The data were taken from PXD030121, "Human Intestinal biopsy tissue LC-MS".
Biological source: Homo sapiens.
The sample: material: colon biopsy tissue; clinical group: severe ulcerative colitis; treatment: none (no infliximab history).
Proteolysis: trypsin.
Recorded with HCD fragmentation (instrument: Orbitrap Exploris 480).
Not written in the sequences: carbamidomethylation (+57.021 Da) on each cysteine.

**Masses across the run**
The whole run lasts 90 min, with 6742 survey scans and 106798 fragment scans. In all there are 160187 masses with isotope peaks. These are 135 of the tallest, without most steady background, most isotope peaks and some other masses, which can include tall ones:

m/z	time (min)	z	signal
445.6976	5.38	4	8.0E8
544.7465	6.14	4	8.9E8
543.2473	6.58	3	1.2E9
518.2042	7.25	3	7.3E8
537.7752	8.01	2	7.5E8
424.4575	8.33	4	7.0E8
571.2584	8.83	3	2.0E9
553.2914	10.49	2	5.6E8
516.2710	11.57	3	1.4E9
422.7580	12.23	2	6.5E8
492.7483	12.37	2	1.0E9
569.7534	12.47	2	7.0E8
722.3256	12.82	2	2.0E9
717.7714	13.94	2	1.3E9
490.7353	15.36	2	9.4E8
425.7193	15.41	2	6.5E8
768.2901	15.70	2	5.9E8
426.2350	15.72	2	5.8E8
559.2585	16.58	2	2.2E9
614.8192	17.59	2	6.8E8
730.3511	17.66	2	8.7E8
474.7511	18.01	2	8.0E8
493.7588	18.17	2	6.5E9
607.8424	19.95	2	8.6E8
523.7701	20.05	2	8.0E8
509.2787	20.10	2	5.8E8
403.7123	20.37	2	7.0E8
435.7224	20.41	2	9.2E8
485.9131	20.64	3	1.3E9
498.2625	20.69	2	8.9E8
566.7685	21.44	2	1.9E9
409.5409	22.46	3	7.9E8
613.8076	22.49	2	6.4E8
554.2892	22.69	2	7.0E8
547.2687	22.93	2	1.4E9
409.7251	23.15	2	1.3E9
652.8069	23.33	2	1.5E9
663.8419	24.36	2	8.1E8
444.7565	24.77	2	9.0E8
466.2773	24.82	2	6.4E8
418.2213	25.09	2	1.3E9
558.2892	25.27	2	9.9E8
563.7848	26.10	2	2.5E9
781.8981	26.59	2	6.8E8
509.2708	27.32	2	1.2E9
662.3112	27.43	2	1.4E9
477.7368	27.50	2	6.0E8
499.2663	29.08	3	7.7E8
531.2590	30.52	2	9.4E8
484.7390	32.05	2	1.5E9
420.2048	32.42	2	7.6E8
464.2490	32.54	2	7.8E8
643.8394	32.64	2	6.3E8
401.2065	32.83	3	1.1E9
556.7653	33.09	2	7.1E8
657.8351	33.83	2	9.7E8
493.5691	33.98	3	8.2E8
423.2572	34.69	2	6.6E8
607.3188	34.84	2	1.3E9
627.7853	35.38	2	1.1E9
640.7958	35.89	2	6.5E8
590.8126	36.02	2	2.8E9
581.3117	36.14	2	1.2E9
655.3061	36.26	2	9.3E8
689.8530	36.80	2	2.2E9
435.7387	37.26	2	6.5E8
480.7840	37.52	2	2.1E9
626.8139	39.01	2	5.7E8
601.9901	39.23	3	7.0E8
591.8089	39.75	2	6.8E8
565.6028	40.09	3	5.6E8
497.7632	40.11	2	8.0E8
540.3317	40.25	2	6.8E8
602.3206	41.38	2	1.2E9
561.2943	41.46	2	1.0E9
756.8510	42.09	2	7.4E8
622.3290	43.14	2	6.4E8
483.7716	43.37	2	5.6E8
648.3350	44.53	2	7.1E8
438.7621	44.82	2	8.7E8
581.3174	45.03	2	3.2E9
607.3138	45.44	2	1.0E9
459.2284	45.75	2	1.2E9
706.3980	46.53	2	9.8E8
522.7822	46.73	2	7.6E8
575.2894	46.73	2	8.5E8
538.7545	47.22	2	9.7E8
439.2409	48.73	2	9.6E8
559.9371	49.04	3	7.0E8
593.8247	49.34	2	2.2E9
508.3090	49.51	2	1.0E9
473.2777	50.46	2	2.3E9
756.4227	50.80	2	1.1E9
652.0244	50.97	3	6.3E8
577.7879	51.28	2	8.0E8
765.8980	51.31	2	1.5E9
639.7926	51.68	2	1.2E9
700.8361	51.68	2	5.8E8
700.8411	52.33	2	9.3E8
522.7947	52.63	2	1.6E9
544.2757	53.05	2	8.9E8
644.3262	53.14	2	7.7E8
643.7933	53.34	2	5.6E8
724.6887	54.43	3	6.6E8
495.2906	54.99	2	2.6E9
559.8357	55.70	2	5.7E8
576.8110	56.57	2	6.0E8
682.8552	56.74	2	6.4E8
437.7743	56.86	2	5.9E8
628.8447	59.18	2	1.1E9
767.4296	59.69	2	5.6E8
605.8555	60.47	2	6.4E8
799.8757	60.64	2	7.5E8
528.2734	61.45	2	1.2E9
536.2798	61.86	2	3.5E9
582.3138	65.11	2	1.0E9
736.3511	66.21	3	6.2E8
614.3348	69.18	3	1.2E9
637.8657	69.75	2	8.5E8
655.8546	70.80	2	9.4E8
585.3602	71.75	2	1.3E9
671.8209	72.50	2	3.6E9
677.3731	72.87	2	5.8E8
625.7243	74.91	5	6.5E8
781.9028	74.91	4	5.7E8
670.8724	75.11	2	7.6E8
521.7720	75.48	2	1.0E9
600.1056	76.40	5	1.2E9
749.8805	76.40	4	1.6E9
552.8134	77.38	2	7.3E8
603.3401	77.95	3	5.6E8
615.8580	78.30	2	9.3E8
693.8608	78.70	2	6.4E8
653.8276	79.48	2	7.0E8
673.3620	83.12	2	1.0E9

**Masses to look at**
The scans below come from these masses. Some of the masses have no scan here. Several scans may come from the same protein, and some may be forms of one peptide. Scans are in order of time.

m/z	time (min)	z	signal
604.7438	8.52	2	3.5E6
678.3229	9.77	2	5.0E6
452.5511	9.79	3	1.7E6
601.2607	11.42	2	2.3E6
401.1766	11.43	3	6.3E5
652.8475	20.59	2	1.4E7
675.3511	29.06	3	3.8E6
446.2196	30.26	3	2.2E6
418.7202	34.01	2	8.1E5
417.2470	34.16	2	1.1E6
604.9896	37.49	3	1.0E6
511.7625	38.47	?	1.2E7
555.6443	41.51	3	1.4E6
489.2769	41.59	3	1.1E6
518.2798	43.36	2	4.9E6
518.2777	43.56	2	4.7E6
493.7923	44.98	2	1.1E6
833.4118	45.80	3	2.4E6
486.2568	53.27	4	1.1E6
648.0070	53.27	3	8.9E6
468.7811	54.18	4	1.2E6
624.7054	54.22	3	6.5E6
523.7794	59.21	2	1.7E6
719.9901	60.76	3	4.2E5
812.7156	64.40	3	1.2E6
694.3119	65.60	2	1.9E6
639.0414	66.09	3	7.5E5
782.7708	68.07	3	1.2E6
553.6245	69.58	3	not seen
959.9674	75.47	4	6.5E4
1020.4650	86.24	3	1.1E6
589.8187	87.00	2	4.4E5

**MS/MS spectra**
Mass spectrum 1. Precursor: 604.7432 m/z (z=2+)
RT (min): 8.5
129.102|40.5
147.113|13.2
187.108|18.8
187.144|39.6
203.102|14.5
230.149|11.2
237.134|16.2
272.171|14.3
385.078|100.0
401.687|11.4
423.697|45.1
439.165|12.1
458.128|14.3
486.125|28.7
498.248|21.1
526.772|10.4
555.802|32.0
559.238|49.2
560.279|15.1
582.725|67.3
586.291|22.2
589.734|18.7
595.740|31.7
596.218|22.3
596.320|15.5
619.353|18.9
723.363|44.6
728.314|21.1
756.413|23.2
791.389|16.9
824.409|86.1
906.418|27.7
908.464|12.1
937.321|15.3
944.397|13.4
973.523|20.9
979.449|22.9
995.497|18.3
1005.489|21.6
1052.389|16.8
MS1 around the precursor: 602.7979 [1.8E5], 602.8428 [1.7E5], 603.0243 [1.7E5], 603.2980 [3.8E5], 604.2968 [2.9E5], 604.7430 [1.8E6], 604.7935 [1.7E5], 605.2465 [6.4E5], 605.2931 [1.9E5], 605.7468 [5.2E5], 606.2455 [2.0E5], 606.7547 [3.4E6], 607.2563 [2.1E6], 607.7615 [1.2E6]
Likeliest peptide: none found

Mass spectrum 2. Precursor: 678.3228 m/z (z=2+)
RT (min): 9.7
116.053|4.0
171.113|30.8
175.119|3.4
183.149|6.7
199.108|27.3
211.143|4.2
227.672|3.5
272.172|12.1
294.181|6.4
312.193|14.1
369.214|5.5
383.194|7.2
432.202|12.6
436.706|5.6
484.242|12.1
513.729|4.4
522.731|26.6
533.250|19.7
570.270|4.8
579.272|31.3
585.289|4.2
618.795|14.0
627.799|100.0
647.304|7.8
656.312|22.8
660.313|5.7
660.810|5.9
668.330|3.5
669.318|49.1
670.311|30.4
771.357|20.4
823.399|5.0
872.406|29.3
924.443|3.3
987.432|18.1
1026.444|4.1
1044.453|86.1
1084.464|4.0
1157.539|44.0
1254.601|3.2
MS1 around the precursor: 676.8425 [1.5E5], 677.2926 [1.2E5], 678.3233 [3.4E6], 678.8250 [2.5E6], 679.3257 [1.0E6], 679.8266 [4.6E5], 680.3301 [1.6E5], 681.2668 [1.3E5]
Likeliest peptide: TPLGDTTHTCPR - 0.99
Source protein: Immunoglobulin heavy constant gamma 3 (IGHG3, P01860)
Annotated peaks: a(2) = 171.11 | y(1) = 175.12 | int(PL-CO) = 183.15 | b(2) = 199.11 | int(PL) = 211.14 | y(2) = 272.17 | b(3)-H2O = 294.18 | b(3) = 312.19 | b(4) = 369.21 | int(PLGD) = 383.19 | y(3) = 432.20 | y(7)(2+) = 436.71 | b(5) = 484.24 | y(9)-H2O(2+) = 513.73 | y(9)(2+) = 522.73 | y(4) = 533.25 | y(10)-H2O(2+) = 570.27 | y(10)(2+) = 579.27 | b(6) = 585.29 | y(11)-H2O(2+) = 618.80 | y(11)(2+) = 627.80 | b(7)-H2O = 668.33 | precursor-H2O(2+) = 669.32 | y(5) = 670.31 | y(6) = 771.36 | b(8) = 823.40 | y(7) = 872.41 | b(9) = 924.44 | y(8) = 987.43 | y(9)-H2O = 1026.44 | y(9) = 1044.45 | y(10) = 1157.54 | y(11) = 1254.60

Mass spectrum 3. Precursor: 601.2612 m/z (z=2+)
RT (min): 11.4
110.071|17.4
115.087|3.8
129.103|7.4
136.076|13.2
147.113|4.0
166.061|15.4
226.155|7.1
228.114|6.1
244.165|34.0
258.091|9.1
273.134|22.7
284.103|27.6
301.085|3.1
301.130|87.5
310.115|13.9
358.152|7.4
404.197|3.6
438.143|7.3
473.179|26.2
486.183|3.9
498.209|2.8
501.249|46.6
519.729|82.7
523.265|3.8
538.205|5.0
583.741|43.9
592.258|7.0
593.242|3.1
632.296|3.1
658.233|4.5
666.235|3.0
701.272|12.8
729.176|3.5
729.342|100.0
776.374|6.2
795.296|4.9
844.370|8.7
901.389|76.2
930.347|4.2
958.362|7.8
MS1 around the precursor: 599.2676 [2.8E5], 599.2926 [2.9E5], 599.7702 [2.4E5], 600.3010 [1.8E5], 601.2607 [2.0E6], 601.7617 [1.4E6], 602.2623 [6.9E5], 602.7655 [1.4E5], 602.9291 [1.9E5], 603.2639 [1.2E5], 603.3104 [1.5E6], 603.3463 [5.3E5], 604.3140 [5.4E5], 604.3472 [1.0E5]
Likeliest peptide: YHGDPMPCPK - 0.99
Source protein: Complement C1s subcomponent (C1S, P09871)
Annotated peaks: H immonium = 110.07 | y(1)-H2O = 129.10 | Y immonium = 136.08 | y(1) = 147.11 | y(2)-H2O = 226.16 | y(2) = 244.17 | int(PC) = 258.09 | a(2) = 273.13 | b(2) = 301.13 | int(HGD) = 310.12 | b(3) = 358.15 | y(3) = 404.20 | b(4) = 473.18 | int(PMPC) = 486.18 | y(4) = 501.25 | y(9)(2+) = 519.73 | precursor-H2O(2+) = 592.26 | y(5) = 632.30 | b(6) = 701.27 | y(6) = 729.34 | y(7) = 844.37 | y(8) = 901.39 | b(8) = 958.36

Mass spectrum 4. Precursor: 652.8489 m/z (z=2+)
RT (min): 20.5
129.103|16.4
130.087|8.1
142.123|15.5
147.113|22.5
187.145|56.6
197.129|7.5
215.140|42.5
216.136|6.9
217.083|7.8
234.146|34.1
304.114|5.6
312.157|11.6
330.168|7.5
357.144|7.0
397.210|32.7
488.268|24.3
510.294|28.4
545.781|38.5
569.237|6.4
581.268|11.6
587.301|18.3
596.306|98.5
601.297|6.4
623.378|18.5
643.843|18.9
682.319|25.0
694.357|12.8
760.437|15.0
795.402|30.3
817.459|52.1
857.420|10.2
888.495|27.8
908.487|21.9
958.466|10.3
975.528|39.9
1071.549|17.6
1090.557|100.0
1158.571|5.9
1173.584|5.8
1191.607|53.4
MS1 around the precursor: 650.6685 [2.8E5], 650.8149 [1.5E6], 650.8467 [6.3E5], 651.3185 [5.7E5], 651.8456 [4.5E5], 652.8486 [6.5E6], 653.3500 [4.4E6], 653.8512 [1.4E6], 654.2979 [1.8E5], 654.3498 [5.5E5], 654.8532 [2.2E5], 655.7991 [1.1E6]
Likeliest peptide: ITDSAGHILYSK - 0.99
Source protein: Transmembrane emp24 domain-containing protein 10 (TMED10, P49755)
Annotated peaks: y(1)-H2O = 129.10 | y(1)-NH3 = 130.09 | y(1) = 147.11 | a(2) = 187.15 | b(2)-H2O = 197.13 | b(2) = 215.14 | y(2)-H2O = 216.14 | int(TD) = 217.08 | y(2) = 234.15 | int(TDS) = 304.11 | b(3)-H2O = 312.16 | b(3) = 330.17 | y(3) = 397.21 | y(9)(2+) = 488.27 | y(4) = 510.29 | y(10)(2+) = 545.78 | y(11)-H2O(2+) = 587.30 | y(11)(2+) = 596.31 | y(5) = 623.38 | precursor-H2O(2+) = 643.84 | b(7) = 682.32 | y(6) = 760.44 | b(8) = 795.40 | y(7) = 817.46 | y(8) = 888.50 | b(9) = 908.49 | y(9) = 975.53 | b(10) = 1071.55 | y(10) = 1090.56 | y(11)-H2O = 1173.58 | y(11) = 1191.61

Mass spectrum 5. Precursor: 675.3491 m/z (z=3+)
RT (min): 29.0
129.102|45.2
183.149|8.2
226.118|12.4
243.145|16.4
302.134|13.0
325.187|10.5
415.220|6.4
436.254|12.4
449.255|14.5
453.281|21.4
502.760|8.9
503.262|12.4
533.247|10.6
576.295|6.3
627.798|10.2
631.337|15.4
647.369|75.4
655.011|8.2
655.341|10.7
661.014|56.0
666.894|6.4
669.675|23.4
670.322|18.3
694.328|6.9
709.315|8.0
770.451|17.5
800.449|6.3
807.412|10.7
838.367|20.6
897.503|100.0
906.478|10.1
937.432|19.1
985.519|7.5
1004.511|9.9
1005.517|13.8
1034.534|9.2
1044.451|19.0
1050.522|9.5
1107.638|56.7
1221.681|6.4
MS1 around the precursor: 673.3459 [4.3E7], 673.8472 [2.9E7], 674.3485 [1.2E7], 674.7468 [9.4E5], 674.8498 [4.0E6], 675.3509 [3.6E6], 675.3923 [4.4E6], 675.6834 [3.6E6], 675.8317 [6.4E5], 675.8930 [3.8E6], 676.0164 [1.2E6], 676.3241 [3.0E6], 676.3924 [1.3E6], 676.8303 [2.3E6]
Likeliest peptide: RVELK[+43.0058]TPLGDTTHTCPR - 0.35
Source protein: Immunoglobulin heavy constant gamma 3 (IGHG3, P01860), if the peptide is right
Annotated peaks: y(4) = 533.25 | y(11)(2+) = 627.80 | precursor-NH3(3+) = 669.68 | b(6) = 770.45 | y(9) = 1044.45

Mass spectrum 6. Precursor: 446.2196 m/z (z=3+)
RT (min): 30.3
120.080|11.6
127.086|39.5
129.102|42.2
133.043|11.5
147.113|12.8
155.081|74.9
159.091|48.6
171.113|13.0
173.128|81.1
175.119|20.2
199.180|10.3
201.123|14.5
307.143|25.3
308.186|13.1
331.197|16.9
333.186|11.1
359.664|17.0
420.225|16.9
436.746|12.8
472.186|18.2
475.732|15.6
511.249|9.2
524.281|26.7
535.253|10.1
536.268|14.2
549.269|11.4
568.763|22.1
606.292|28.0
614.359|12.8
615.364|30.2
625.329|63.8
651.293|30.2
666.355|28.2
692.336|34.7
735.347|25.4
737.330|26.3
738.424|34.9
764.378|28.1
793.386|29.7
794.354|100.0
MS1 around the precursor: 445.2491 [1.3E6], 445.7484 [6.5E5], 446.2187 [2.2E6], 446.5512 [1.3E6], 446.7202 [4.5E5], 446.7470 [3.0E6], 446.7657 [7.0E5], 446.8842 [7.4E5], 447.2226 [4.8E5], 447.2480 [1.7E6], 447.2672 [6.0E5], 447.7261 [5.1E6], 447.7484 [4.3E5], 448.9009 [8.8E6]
Likeliest peptide: SLDAWLDSHHR - 0.99
Source protein: 3-hydroxyanthranilate 3,4-dioxygenase (HAAO, P46952)
Annotated peaks: W immonium = 159.09 | a(2) = 173.13 | y(1) = 175.12 | b(2) = 201.12 | y(7)(2+) = 475.73 | y(8)(2+) = 511.25 | y(4) = 536.27 | y(9)(2+) = 568.76 | y(5) = 651.29 | y(6) = 764.38

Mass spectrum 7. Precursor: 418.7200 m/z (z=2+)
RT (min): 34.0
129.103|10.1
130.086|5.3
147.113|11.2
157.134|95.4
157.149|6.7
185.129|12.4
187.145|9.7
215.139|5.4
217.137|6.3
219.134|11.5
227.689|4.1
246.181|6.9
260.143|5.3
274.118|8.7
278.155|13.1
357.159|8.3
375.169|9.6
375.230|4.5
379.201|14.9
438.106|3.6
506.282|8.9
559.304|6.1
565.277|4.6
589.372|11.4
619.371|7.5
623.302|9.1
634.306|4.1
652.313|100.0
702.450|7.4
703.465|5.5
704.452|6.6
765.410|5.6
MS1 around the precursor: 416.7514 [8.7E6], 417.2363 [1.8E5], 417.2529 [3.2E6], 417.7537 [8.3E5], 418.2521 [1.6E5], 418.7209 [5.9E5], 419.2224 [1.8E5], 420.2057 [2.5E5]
Likeliest peptide: AISWTMK - 0.99
Source protein: SAM domain-containing protein SAMSN-1 (SAMSN1, Q9NSI8)
Annotated peaks: y(1)-H2O = 129.10 | y(1)-NH3 = 130.09 | y(1) = 147.11 | a(2) = 157.13 | b(2) = 185.13 | y(2)-H2O = 260.14 | int(SW) = 274.12 | y(2) = 278.16 | int(SWT-H2O) = 357.16 | int(SWT) = 375.17 | y(3) = 379.20 | y(4) = 565.28 | y(5)-H2O = 634.31 | y(5) = 652.31 | y(6) = 765.41

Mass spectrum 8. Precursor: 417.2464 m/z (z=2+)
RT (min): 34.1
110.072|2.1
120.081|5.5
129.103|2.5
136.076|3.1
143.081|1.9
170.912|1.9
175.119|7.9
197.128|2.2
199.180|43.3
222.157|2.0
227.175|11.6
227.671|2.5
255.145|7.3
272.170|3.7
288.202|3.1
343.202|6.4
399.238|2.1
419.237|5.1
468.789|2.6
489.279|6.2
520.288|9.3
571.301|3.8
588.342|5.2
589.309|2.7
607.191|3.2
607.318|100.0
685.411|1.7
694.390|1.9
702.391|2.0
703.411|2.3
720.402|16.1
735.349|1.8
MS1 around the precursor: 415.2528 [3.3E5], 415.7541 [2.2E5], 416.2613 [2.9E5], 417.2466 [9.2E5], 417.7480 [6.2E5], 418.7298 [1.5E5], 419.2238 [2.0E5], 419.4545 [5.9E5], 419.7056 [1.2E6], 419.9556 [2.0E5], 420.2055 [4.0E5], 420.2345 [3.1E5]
Likeliest peptide: LLSTFPR - 0.99
Source protein: FAS-associated factor 1 (FAF1, Q9UNN5)
Annotated peaks: F immonium = 120.08 | y(1) = 175.12 | a(2) = 199.18 | b(2) = 227.18 | y(2)-NH3 = 255.15 | y(2) = 272.17 | y(3) = 419.24 | y(4) = 520.29 | y(5)-H2O = 589.31 | y(5) = 607.32 | y(6)-H2O = 702.39 | y(6) = 720.40

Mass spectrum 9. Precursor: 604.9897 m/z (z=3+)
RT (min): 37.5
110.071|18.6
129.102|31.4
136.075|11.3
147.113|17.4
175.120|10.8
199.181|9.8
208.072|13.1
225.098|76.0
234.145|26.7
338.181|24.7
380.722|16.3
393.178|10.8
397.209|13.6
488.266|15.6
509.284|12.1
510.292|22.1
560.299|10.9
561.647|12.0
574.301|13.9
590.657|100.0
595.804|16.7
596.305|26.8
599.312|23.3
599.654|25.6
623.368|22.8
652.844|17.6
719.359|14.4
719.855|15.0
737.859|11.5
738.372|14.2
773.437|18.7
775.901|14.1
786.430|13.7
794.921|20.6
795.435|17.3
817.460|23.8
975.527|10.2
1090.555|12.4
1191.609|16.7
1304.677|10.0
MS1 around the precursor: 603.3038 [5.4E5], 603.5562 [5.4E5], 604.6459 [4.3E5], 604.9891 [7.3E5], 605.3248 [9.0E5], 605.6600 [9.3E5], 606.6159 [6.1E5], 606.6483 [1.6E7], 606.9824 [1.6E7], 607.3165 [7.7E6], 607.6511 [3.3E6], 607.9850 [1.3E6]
Against scan 4, this peptide measures about 508.26 Da heavier. Recurring here: that scan's y(3), y(4), y(7), y(9), y(9)(2+), y(10), y(11) and y(11)(2+).
Likeliest peptide: SHLK[+43.0058]ITDSAGHILYSK - 0.90
Source protein: Transmembrane emp24 domain-containing protein 10 (TMED10, P49755)
Annotated peaks: H immonium = 110.07 | y(1)-H2O = 129.10 | Y immonium = 136.08 | y(1) = 147.11 | b(2) = 225.10 | y(2) = 234.15 | b(3) = 338.18 | y(6)(2+) = 380.72 | y(3) = 397.21 | y(9)(2+) = 488.27 | b(4) = 509.28 | y(4) = 510.29 | b(11)(2+) = 595.80 | y(11)(2+) = 596.31 | precursor-NH3(3+) = 599.31 | y(12)(2+) = 652.84 | y(14)-NH3(2+) = 786.43 | y(7) = 817.46 | y(9) = 975.53 | y(10) = 1090.56 | y(11) = 1191.61 | y(12) = 1304.68

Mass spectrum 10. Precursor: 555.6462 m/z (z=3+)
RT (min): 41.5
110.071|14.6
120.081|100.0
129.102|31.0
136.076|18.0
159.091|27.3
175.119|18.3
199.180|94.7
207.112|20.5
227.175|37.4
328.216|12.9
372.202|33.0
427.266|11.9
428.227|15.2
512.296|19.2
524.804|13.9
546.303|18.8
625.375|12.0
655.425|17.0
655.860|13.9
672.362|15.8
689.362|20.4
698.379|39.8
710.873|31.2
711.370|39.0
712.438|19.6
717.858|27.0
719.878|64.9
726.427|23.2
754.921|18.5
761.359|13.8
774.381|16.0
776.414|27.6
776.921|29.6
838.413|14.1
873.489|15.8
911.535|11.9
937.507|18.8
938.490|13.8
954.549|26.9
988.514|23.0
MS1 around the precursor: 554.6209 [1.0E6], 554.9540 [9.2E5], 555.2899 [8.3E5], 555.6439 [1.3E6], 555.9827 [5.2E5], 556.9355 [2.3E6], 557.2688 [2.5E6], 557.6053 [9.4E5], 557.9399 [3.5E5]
Likeliest peptide: LLEAFHNQGPVIK[+43.0058]R - 0.85
Source protein: Small ribosomal subunit protein uS7m (MRPS7, Q9Y2R9)
Annotated peaks: H immonium = 110.07 | F immonium = 120.08 | y(1) = 175.12 | a(2) = 199.18 | b(2) = 227.18 | y(5)(2+) = 328.22 | y(9)(2+) = 546.30 | y(5) = 655.43 | y(12)-H2O(2+) = 710.87 | b(6) = 711.37 | y(6) = 712.44 | y(12)(2+) = 719.88 | y(13)(2+) = 776.41 | y(13)(2+) 13C = 776.92 | y(8)-NH3 = 937.51 | y(8) = 954.55

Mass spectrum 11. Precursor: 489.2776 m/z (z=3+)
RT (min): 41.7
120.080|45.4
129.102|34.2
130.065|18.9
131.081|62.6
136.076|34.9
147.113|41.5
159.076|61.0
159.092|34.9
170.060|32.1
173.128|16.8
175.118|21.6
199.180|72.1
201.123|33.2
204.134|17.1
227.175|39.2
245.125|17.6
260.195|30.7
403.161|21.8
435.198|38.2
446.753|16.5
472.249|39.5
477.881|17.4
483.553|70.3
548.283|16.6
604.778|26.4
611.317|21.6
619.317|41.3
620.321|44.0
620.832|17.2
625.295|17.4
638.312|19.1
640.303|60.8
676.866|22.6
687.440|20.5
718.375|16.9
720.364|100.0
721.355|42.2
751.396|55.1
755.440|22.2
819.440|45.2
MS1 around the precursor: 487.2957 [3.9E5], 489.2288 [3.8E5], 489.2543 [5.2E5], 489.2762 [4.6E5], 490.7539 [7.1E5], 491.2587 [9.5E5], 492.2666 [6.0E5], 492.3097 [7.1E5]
Against scan 10, this peptide measures about 199.11 Da lighter. Recurring here: that scan's b(2). Moved by the same mass, divided by the ion's charge: scan 10's y(8) to 755.44 (y(7) here), y(9)(2+) to 446.75 (y(8)(2+) here), y(12)(2+) to 620.32 (y(11)(2+) here), y(13)(2+) to 676.87 (y(12)(2+) here).
Likeliest peptide: LLEAFHNQGPVIK - 0.99
Source protein: Small ribosomal subunit protein uS7m (MRPS7, Q9Y2R9)
Annotated peaks: F immonium = 120.08 | y(1)-H2O = 129.10 | y(1) = 147.11 | a(2) = 199.18 | b(2) = 227.18 | y(2) = 260.20 | y(8)(2+) = 446.75 | y(11)-H2O(2+) = 611.32 | y(11)(2+) = 620.32 | y(12)(2+) = 676.87 | y(7) = 755.44

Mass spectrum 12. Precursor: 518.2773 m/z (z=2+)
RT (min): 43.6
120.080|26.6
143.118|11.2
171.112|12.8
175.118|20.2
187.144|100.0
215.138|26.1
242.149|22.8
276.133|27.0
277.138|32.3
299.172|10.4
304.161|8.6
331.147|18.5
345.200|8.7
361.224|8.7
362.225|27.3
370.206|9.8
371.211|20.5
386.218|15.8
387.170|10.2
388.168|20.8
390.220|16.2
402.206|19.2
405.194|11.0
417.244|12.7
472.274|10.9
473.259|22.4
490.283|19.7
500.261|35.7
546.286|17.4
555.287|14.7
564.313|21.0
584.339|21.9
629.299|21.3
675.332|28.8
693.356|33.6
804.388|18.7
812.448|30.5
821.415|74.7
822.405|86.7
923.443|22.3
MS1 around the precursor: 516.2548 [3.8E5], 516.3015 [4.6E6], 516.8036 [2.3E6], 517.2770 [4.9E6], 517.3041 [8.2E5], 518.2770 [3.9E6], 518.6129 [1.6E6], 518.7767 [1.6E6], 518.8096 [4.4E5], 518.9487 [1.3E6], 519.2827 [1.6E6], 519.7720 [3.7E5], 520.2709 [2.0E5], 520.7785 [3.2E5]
Likeliest peptide: TLQEFLER - 0.99
Source protein: SAM domain-containing protein SAMSN-1 (SAMSN1, Q9NSI8)
Annotated peaks: F immonium = 120.08 | y(1) = 175.12 | a(2) = 187.14 | b(2) = 215.14 | y(2) = 304.16 | y(6)-H2O(2+) = 402.21 | y(3) = 417.24 | y(4) = 564.31 | y(5) = 693.36 | y(6)-NH3 = 804.39 | y(6) = 821.42

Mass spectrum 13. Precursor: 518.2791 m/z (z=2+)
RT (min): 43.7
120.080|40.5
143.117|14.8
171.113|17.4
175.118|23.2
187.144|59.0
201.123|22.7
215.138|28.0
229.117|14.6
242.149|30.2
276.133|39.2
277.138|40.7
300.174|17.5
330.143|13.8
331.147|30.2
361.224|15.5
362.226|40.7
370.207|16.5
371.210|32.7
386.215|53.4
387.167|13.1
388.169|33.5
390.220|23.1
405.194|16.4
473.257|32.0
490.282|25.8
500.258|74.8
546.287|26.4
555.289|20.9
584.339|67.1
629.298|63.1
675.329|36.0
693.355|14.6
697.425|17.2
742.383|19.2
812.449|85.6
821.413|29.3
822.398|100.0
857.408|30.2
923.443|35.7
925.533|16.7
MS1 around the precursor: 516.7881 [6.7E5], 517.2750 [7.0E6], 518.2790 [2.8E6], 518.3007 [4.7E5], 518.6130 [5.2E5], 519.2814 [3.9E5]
Same precursor as scan 12 and at about the same time. The peaks in common include that scan's b(2), y(1), y(5) and y(6).
Likeliest peptide: TLQEFLER - 0.90
Source protein: SAM domain-containing protein SAMSN-1 (SAMSN1, Q9NSI8)
Annotated peaks: F immonium = 120.08 | y(1) = 175.12 | a(2) = 187.14 | b(2) = 215.14 | y(5) = 693.36 | y(6) = 821.41

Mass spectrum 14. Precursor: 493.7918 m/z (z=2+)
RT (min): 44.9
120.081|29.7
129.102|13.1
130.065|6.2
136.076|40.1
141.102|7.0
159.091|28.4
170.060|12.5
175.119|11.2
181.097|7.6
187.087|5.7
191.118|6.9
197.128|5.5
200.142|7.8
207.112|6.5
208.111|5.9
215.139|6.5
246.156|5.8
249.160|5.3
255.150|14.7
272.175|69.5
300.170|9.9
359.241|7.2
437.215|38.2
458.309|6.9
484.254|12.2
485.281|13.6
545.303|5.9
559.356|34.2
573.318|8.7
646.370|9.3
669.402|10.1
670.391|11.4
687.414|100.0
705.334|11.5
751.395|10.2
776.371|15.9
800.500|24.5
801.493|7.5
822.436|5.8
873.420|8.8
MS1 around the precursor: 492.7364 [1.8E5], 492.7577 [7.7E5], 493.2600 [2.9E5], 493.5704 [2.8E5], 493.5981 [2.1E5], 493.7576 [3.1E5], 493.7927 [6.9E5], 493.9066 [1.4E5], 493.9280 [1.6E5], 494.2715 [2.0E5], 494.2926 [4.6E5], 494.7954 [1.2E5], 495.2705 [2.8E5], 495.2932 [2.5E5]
Likeliest peptide: WIQTVLAR - 0.99
Source protein: E3 ubiquitin-protein ligase UBR1 (UBR1, Q8IWV7)
Annotated peaks: W immonium = 159.09 | y(1) = 175.12 | y(2) = 246.16 | a(2) = 272.18 | b(2) = 300.17 | y(3) = 359.24 | y(4) = 458.31 | precursor-NH3(2+) = 485.28 | y(5) = 559.36 | y(6)-H2O = 669.40 | y(6)-NH3 = 670.39 | y(6) = 687.41 | y(7) = 800.50

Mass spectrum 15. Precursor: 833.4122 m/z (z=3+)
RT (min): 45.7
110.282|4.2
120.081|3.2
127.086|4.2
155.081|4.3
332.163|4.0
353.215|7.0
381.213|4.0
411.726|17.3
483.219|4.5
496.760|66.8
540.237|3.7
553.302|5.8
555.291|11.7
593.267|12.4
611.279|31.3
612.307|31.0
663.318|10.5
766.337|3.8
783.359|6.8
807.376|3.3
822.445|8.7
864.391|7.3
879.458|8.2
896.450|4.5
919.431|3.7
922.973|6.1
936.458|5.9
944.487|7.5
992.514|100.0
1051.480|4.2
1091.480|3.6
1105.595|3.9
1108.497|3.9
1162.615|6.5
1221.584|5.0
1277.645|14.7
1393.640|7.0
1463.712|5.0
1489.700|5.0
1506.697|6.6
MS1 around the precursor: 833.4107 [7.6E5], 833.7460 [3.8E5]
Likeliest peptide: GPP[+15.9949]GP[+15.9949]VGP[+15.9949]SGKDGANGIP[+15.9949]GPIGP[+15.9949]P[+15.9949]GPR - 0.15 / GPP[+15.9949]GP[+15.9949]VGP[+15.9949]SGKDGANGIP[+15.9949]GPIGPP[+15.9949]GP[+15.9949]R - 0.15
The peaks do not settle the modification site.
Source protein: Collagen alpha-1(II) chain (COL2A1, P02458), if the peptide is right
Annotated peaks for the leading candidate: a(2) = 127.09 | b(2) = 155.08 | int(IP[+15.9949]GP) = 381.21 | y(8)(2+) = 411.73 | y(10)(2+) = 496.76 | y(11)(2+) = 553.30 | y(5) = 555.29 | y(6) = 612.31 | y(8) = 822.45 | y(9) = 879.46 | y(19)(2+) = 896.45 | y(10) = 992.51 | y(11) = 1105.60 | y(12) = 1162.62 | b(16) = 1393.64 | b(17)-NH3 = 1489.70 | b(17) = 1506.70

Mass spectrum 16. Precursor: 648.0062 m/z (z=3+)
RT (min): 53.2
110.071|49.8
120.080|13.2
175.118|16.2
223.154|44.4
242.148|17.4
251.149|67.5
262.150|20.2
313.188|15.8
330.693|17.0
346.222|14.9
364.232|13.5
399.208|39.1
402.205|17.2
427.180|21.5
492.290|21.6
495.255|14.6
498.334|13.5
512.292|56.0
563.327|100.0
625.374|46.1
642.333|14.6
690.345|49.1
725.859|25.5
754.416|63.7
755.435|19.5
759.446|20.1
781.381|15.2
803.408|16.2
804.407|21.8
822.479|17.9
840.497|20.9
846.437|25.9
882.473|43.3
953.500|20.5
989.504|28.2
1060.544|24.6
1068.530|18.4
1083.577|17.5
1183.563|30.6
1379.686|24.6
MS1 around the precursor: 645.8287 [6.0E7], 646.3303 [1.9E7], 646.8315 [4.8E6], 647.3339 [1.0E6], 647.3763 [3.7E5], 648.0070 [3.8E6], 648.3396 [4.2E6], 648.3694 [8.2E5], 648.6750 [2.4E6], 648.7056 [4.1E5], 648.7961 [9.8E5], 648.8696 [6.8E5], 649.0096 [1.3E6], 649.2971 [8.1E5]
Likeliest peptide: HLLQAPVDDAQEILHSR - 0.99
Source protein: Protein transport protein Sec23A (SEC23A, Q15436)
Annotated peaks: H immonium = 110.07 | y(1) = 175.12 | a(2) = 223.15 | int(LQ) = 242.15 | b(2) = 251.15 | y(2) = 262.15 | y(5)(2+) = 313.19 | b(6)(2+) = 330.69 | b(3)-H2O = 346.22 | b(3) = 364.23 | y(3) = 399.21 | int(PVDD) = 427.18 | b(4) = 492.29 | b(9)(2+) = 495.26 | y(4) = 512.29 | b(5) = 563.33 | y(5) = 625.37 | precursor-NH3(3+) = 642.33 | y(12)(2+) = 690.35 | y(13)(2+) = 725.86 | y(6) = 754.42 | b(7) = 759.45 | y(14)-NH3(2+) = 781.38 | y(15)(2+) = 846.44 | y(7) = 882.47 | b(9) = 989.50 | b(10) = 1060.54 | y(9) = 1068.53 | y(10) = 1183.56 | y(12) = 1379.69

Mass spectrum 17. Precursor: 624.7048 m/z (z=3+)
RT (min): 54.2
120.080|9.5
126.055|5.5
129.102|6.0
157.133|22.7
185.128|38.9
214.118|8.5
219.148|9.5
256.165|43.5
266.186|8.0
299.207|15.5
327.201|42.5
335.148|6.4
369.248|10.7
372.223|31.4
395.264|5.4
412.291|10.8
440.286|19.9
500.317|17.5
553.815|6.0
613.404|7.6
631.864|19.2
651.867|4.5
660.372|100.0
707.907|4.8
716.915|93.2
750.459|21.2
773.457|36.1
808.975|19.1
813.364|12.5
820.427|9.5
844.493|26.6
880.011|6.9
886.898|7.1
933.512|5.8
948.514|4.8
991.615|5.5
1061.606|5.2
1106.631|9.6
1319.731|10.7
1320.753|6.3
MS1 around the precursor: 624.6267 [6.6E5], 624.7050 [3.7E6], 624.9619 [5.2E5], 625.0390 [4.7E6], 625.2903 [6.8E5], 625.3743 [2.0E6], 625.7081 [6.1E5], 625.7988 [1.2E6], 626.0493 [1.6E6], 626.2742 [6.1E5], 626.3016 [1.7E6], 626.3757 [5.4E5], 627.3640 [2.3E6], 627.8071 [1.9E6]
Likeliest peptide: LAAAILGGVDQIHIKPGAK - 0.99
Source protein: rRNA 2'-O-methyltransferase fibrillarin (FBL, P22087)
Annotated peaks: y(1)-H2O = 129.10 | a(2) = 157.13 | b(2) = 185.13 | int(AAA) = 214.12 | b(3) = 256.17 | a(4) = 299.21 | b(4) = 327.20 | int(AAIL) = 369.25 | y(4) = 372.22 | a(5) = 412.29 | b(5) = 440.29 | y(5) = 500.32 | y(10)(2+) = 553.82 | y(6) = 613.40 | y(12)(2+) = 631.86 | y(13)(2+) = 660.37 | y(14)-H2O(2+) = 707.91 | y(14)(2+) = 716.92 | y(7) = 750.46 | y(15)(2+) = 773.46 | y(16)(2+) = 808.98 | y(17)(2+) = 844.49 | y(18)(2+) = 880.01 | y(10) = 1106.63 | y(13) = 1319.73

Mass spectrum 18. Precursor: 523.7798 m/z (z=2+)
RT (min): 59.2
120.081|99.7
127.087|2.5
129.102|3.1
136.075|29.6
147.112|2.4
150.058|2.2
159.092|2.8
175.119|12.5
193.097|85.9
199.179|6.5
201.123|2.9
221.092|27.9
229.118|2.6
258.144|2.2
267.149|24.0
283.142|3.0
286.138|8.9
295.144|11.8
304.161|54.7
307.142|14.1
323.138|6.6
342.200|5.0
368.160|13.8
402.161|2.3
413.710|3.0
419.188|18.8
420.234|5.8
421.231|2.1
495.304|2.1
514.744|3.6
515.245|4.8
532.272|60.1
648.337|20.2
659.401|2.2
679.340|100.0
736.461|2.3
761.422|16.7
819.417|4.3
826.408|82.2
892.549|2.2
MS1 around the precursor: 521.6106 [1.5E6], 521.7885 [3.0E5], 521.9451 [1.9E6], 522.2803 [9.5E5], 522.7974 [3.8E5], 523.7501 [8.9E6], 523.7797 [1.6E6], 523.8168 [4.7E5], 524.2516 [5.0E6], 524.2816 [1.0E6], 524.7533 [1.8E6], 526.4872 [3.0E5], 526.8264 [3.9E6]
Likeliest peptide: GDIIDIICK - 0.90
Source protein: SAM domain-containing protein SAMSN-1 (SAMSN1, Q9NSI8)
Annotated peaks: y(1)-H2O = 129.10 | y(1) = 147.11 | a(3) = 258.14 | b(3) = 286.14 | y(2) = 307.14 | y(5) = 648.34 | y(6) = 761.42
Likely co-fragmented peptide: GYFFLDER (2+), giving y(1) = 175.12 | b(2) = 221.09 | y(2) = 304.16 | b(3) = 368.16 | y(3) = 419.19 | y(4) = 532.27 | y(5) = 679.34 | y(6) = 826.41

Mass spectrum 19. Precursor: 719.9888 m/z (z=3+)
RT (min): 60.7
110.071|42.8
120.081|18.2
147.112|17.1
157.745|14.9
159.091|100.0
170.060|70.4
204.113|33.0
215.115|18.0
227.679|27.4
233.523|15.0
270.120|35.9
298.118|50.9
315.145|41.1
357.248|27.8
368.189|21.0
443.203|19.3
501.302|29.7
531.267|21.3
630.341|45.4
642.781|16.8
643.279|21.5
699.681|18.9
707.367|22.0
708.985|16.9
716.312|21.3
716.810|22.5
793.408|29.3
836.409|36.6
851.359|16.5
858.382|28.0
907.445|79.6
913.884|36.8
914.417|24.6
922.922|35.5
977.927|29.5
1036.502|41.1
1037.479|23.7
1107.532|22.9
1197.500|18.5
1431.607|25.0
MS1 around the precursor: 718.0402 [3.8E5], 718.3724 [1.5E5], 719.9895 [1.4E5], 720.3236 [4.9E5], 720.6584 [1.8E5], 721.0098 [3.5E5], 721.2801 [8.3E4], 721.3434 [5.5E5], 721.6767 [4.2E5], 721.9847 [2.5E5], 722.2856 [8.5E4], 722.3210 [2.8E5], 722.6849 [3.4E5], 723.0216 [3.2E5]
Likeliest peptide: WQQGNIFSCSVMHEALHN - 0.90
Source protein: Immunoglobulin heavy constant gamma 3 (IGHG3, P01860)
Annotated peaks: H immonium = 110.07 | F immonium = 120.08 | W immonium = 159.09 | y(2) = 270.12 | b(2)-NH3 = 298.12 | b(2) = 315.15 | b(3) = 443.20 | y(11)(2+) = 642.78 | y(11)(2+) 13C = 643.28 | y(12)(2+) = 716.31 | y(12)(2+) 13C = 716.81 | y(15)(2+) = 858.38 | y(16)-NH3(2+) = 913.88 | y(17)-NH3(2+) = 977.93 | y(9) = 1037.48 | y(10) = 1197.50 | y(12) = 1431.61

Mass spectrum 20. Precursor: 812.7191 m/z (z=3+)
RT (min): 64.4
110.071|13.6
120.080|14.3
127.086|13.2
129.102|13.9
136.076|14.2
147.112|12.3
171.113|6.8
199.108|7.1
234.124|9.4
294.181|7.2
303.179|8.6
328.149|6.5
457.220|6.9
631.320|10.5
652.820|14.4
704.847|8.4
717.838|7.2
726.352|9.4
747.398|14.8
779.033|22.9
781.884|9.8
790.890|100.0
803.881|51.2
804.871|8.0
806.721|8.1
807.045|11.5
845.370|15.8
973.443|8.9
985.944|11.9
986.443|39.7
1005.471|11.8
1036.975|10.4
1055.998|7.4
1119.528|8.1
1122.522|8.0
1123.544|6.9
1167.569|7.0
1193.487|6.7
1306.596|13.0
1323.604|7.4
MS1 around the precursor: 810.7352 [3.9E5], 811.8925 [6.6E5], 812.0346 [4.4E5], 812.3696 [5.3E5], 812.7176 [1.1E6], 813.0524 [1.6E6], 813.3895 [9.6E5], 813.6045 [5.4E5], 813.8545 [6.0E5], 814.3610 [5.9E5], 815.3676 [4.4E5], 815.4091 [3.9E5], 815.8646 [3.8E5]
Likeliest peptide: TPEVTCVVVDVSHEDPEVQFK plus a sodium ion in place of a proton (+21.982 Da), site not determined - 0.40
Source protein: Immunoglobulin heavy constant gamma 3 (IGHG3, P01860), if the peptide is right
Annotated peaks: H immonium = 110.07 | F immonium = 120.08 | y(1)-H2O = 129.10 | y(1) = 147.11 | a(2) = 171.11 | b(2) = 199.11 | y(2) = 294.18 | b(3) = 328.15 | y(6) = 747.40 | y(20)(3+) = 779.03 | precursor-H2O(3+) = 806.72 | precursor-NH3(3+) = 807.05 | b(15)(2+) = 845.37 | y(8)-H2O = 973.44 | y(17)(2+) = 1005.47 | y(19)(2+) = 1119.53 | b(10) = 1122.52

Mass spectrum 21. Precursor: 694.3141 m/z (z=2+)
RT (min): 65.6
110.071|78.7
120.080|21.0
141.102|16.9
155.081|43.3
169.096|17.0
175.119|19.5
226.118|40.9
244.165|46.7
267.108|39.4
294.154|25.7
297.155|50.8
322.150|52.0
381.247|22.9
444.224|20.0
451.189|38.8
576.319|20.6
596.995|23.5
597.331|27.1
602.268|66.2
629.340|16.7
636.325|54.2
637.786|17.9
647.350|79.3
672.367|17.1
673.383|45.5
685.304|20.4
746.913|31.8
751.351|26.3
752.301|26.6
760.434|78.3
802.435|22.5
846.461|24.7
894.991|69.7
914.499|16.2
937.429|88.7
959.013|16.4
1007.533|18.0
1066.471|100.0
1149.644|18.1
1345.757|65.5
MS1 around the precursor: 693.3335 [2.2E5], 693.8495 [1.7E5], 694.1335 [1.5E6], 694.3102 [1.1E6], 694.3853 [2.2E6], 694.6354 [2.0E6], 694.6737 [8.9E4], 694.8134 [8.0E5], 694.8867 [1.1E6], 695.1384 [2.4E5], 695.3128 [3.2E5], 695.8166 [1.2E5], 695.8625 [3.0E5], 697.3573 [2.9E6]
Likeliest peptide: [+42.0106]-AAHEWDWFQR - 0.99
Source protein: Calmin (CLMN, Q96JQ2)
Annotated peaks: H immonium = 110.07 | F immonium = 120.08 | y(1) = 175.12 | int(HE) = 267.11 | a(3) = 294.15 | b(3) = 322.15 | b(4) = 451.19 | y(8)(2+) = 602.27 | y(4) = 636.33 | y(9)(2+) = 637.79 | precursor-H2O(2+) = 685.30 | y(5) = 751.35 | b(6) = 752.30 | y(6) = 937.43 | y(7) = 1066.47

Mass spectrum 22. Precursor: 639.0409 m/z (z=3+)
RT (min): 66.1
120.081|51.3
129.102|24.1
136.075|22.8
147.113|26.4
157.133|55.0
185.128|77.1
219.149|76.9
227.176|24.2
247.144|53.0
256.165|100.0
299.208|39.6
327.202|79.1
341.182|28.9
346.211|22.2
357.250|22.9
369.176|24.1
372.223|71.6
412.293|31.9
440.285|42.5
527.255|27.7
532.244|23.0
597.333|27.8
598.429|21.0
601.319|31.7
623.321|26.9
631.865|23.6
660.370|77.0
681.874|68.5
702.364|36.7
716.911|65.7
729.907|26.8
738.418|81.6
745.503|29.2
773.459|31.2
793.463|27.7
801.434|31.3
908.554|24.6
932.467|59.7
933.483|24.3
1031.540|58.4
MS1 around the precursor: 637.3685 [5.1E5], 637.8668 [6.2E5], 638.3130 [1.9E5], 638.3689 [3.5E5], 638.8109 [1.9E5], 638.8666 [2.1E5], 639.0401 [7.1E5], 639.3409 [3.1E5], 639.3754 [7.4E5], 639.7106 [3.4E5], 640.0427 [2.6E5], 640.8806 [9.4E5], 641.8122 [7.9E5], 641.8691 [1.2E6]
Likeliest peptide: LAAAILGGVDQIHIK[+43.0058]PGAK - 0.40
Source protein: rRNA 2'-O-methyltransferase fibrillarin (FBL, P22087), if the peptide is right
Annotated peaks: y(1)-H2O = 129.10 | y(1) = 147.11 | a(2) = 157.13 | b(2) = 185.13 | b(3) = 256.17 | a(4) = 299.21 | b(4) = 327.20 | y(4) = 372.22 | a(5) = 412.29 | b(5) = 440.29 | y(13)(2+) = 681.87 | y(14)-NH3(2+) = 729.91 | y(14)(2+) = 738.42 | y(7) = 793.46

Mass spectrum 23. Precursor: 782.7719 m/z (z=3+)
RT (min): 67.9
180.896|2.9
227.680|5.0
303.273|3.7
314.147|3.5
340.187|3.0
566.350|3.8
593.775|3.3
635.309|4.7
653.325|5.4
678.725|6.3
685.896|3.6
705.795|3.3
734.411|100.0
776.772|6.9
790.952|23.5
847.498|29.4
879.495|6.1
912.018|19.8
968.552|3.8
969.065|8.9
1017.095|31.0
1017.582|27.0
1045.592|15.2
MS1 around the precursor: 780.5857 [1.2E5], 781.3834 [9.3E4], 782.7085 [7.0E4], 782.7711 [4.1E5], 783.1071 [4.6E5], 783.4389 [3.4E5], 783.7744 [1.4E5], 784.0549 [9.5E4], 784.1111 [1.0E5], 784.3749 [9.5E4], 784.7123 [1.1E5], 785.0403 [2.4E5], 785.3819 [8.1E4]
Likeliest peptide: AGGAGPLELLPGGPARPLGPGPAAPR - 0.90
Source protein: CCAAT/enhancer-binding protein delta (CEBPD, P49716)
Annotated peaks: b(5) = 314.15 | int(PLE) = 340.19 | b(8)-H2O = 635.31 | b(8) = 653.33 | y(15)(2+) = 685.90 | y(16)(2+) = 734.41 | precursor-H2O(3+) = 776.77 | y(17)(2+) = 790.95 | y(18)(2+) = 847.50 | b(10) = 879.50 | y(19)(2+) = 912.02 | y(20)(2+) = 968.55 | y(21)(2+) = 1017.10 | y(22)(2+) = 1045.59

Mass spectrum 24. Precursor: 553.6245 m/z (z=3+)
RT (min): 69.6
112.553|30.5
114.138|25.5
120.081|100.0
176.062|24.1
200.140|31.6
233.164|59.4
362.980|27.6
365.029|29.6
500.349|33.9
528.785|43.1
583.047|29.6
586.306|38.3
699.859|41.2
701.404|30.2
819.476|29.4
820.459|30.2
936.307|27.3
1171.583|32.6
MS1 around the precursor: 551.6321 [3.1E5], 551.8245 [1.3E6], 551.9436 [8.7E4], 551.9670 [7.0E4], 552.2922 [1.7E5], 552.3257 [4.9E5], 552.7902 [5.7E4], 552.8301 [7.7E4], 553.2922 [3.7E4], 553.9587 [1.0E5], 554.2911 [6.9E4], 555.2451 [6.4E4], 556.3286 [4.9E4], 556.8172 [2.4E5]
Likeliest peptide: none found

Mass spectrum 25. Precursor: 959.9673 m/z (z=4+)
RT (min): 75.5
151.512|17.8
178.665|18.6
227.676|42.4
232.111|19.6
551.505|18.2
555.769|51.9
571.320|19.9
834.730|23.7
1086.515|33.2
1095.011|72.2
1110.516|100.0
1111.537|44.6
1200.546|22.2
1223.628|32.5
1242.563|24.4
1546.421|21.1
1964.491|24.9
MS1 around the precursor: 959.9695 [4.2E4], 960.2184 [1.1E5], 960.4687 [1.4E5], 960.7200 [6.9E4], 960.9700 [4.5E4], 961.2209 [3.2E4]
Likeliest peptide: ELQDSFHLRPSPYSNCGSLPNTILPEDSSTSLFK - 0.60
Source protein: CREB-regulated transcription coactivator 3 (CRTC3, Q6UUV7), if the peptide is right
Annotated peaks: y(10)(2+) = 555.77 | b(19)-NH3(2+) = 1086.52 | b(19)(2+) = 1095.01 | y(10) = 1110.52 | b(21)(2+) = 1200.55 | b(10) = 1223.63 | b(22)-NH3(2+) = 1242.56

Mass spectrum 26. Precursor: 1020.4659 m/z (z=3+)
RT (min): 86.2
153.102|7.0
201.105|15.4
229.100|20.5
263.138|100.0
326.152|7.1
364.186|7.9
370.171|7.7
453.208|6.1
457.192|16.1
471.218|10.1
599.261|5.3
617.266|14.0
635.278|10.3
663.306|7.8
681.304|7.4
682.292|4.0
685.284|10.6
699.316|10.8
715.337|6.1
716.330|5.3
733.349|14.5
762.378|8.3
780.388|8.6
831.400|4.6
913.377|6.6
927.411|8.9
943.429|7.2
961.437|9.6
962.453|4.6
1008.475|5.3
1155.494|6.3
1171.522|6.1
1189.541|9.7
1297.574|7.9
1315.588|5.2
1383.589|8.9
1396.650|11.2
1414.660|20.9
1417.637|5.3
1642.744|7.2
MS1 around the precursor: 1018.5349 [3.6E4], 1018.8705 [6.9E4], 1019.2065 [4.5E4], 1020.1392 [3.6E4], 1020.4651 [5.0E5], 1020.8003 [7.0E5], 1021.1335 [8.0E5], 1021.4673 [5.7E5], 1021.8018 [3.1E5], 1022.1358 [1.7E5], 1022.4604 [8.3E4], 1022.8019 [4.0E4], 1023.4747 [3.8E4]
Likeliest peptide: GGSGGFTAPVGGPDGTVPMPMPMPMPSANTPF - 0.90
Source protein: IST1 homolog (IST1, P53990)
Annotated peaks: int(PM-CO) = 201.11 | int(PM) = 229.10 | y(2) = 263.14 | int(PMP) = 326.15 | y(3) = 364.19 | int(PSAN) = 370.17 | int(PMPM) = 457.19 | int(PSANT) = 471.22 | b(8)-H2O = 617.27 | b(8) = 635.28 | int(PMPMPM) = 685.28 | y(7)-H2O = 715.34 | y(7)-NH3 = 716.33 | y(7) = 733.35 | b(10) = 831.40 | y(9)-H2O = 943.43 | y(9) = 961.44 | y(11)-H2O = 1171.52 | y(11) = 1189.54 | b(16)-H2O = 1297.57 | b(16) = 1315.59 | b(17)-H2O = 1396.65 | b(17) = 1414.66 | y(13) = 1417.64 | b(19) = 1642.74

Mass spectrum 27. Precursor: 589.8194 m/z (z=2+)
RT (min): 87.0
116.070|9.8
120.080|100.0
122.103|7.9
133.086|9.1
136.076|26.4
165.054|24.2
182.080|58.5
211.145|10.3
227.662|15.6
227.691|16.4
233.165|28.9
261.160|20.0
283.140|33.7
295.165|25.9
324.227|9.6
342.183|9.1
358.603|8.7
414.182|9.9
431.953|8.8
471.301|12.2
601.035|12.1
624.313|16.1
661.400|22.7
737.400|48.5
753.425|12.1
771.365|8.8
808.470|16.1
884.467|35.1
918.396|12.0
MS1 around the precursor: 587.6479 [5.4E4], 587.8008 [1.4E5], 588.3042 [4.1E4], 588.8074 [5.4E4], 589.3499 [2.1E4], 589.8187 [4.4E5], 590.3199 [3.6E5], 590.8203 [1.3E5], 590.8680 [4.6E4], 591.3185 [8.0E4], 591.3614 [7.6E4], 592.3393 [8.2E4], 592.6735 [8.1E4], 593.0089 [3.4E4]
Likeliest peptide: GPQMPLIFLY - 0.99
Source protein: Protein transport protein Sec23A (SEC23A, Q15436)
Annotated peaks: F immonium = 120.08 | Y immonium = 136.08 | y(1) = 182.08 | int(PL) = 211.15 | int(IF-CO) = 233.17 | int(IF) = 261.16 | b(3) = 283.14 | y(2) = 295.17 | int(PLI) = 324.23 | int(MPL) = 342.18 | b(4) = 414.18 | b(6) = 624.31 | b(7) = 737.40 | b(8) = 884.47

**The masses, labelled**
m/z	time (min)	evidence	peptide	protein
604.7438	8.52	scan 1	unlabelled	-
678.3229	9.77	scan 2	TPLGDTTHTCPR	IGHG3
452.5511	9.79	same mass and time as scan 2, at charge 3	TPLGDTTHTCPR	IGHG3
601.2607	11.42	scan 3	YHGDPMPCPK	C1S
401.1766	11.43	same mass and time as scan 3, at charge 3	YHGDPMPCPK	C1S
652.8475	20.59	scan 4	ITDSAGHILYSK	TMED10
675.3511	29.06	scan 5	RVELK[+43.0058]TPLGDTTHTCPR (only a guess)	IGHG3, if the peptide is right
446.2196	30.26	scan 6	SLDAWLDSHHR	HAAO
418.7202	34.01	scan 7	AISWTMK	SAMSN1
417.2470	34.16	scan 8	LLSTFPR	FAF1
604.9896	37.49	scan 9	SHLK[+43.0058]ITDSAGHILYSK	TMED10
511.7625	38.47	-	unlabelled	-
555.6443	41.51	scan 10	LLEAFHNQGPVIK[+43.0058]R	MRPS7
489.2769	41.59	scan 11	LLEAFHNQGPVIK	MRPS7
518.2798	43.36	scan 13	TLQEFLER	SAMSN1
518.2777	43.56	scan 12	TLQEFLER	SAMSN1
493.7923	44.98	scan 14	WIQTVLAR	UBR1
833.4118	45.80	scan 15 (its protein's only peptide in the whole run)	GPP[+15.9949]GP[+15.9949]VGP[+15.9949]SGKDGANGIP[+15.9949]GPIGP[+15.9949]P[+15.9949]GPR (only a guess)	COL2A1, if the peptide is right (rests on one peptide)
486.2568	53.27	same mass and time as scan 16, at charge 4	HLLQAPVDDAQEILHSR	SEC23A
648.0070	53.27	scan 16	HLLQAPVDDAQEILHSR	SEC23A
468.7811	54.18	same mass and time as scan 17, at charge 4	LAAAILGGVDQIHIKPGAK	FBL
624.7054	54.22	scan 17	LAAAILGGVDQIHIKPGAK	FBL
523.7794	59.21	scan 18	GDIIDIICK	SAMSN1
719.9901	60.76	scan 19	WQQGNIFSCSVMHEALHN	IGHG3
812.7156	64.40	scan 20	TPEVTCVVVDVSHEDPEVQFK + a sodium ion in place of a proton (+21.982 Da) (site open) (only a guess)	IGHG3, if the peptide is right
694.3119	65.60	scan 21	[+42.0106]-AAHEWDWFQR	CLMN
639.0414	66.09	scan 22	LAAAILGGVDQIHIK[+43.0058]PGAK (only a guess)	FBL, if the peptide is right
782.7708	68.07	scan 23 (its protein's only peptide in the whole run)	AGGAGPLELLPGGPARPLGPGPAAPR	CEBPD (rests on one peptide)
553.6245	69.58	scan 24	unlabelled	-
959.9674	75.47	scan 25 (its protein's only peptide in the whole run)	ELQDSFHLRPSPYSNCGSLPNTILPEDSSTSLFK (uncertain)	CRTC3, if the peptide is right (rests on one peptide)
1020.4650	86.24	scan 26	GGSGGFTAPVGGPDGTVPMPMPMPMPSANTPF	IST1
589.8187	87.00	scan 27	GPQMPLIFLY	SEC23A

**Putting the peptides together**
- Scans 2 and 19: 2 peptides of Immunoglobulin heavy constant gamma 3 (IGHG3, P01860). These scans cover residues 102-113 and 347-364 of its 446 residues. Scans 5 and 20 may belong here too.
- Scans 4 and 9: 2 peptides of Transmembrane emp24 domain-containing protein 10 (TMED10, P49755). These scans cover residues 72-87 of its 219 residues.
- Scans 7, 12, 13 and 18: 3 peptides of SAM domain-containing protein SAMSN-1 (SAMSN1, Q9NSI8). These scans cover residues 72-78, 189-197 and 245-252 of its 373 residues.
- Scans 10 and 11: 2 peptides of Small ribosomal subunit protein uS7m (MRPS7, Q9Y2R9). These scans cover residues 209-222 of its 242 residues.
- Scans 16 and 27: 2 peptides of Protein transport protein Sec23A (SEC23A, Q15436). These scans cover residues 124-133 and 683-699 of its 765 residues.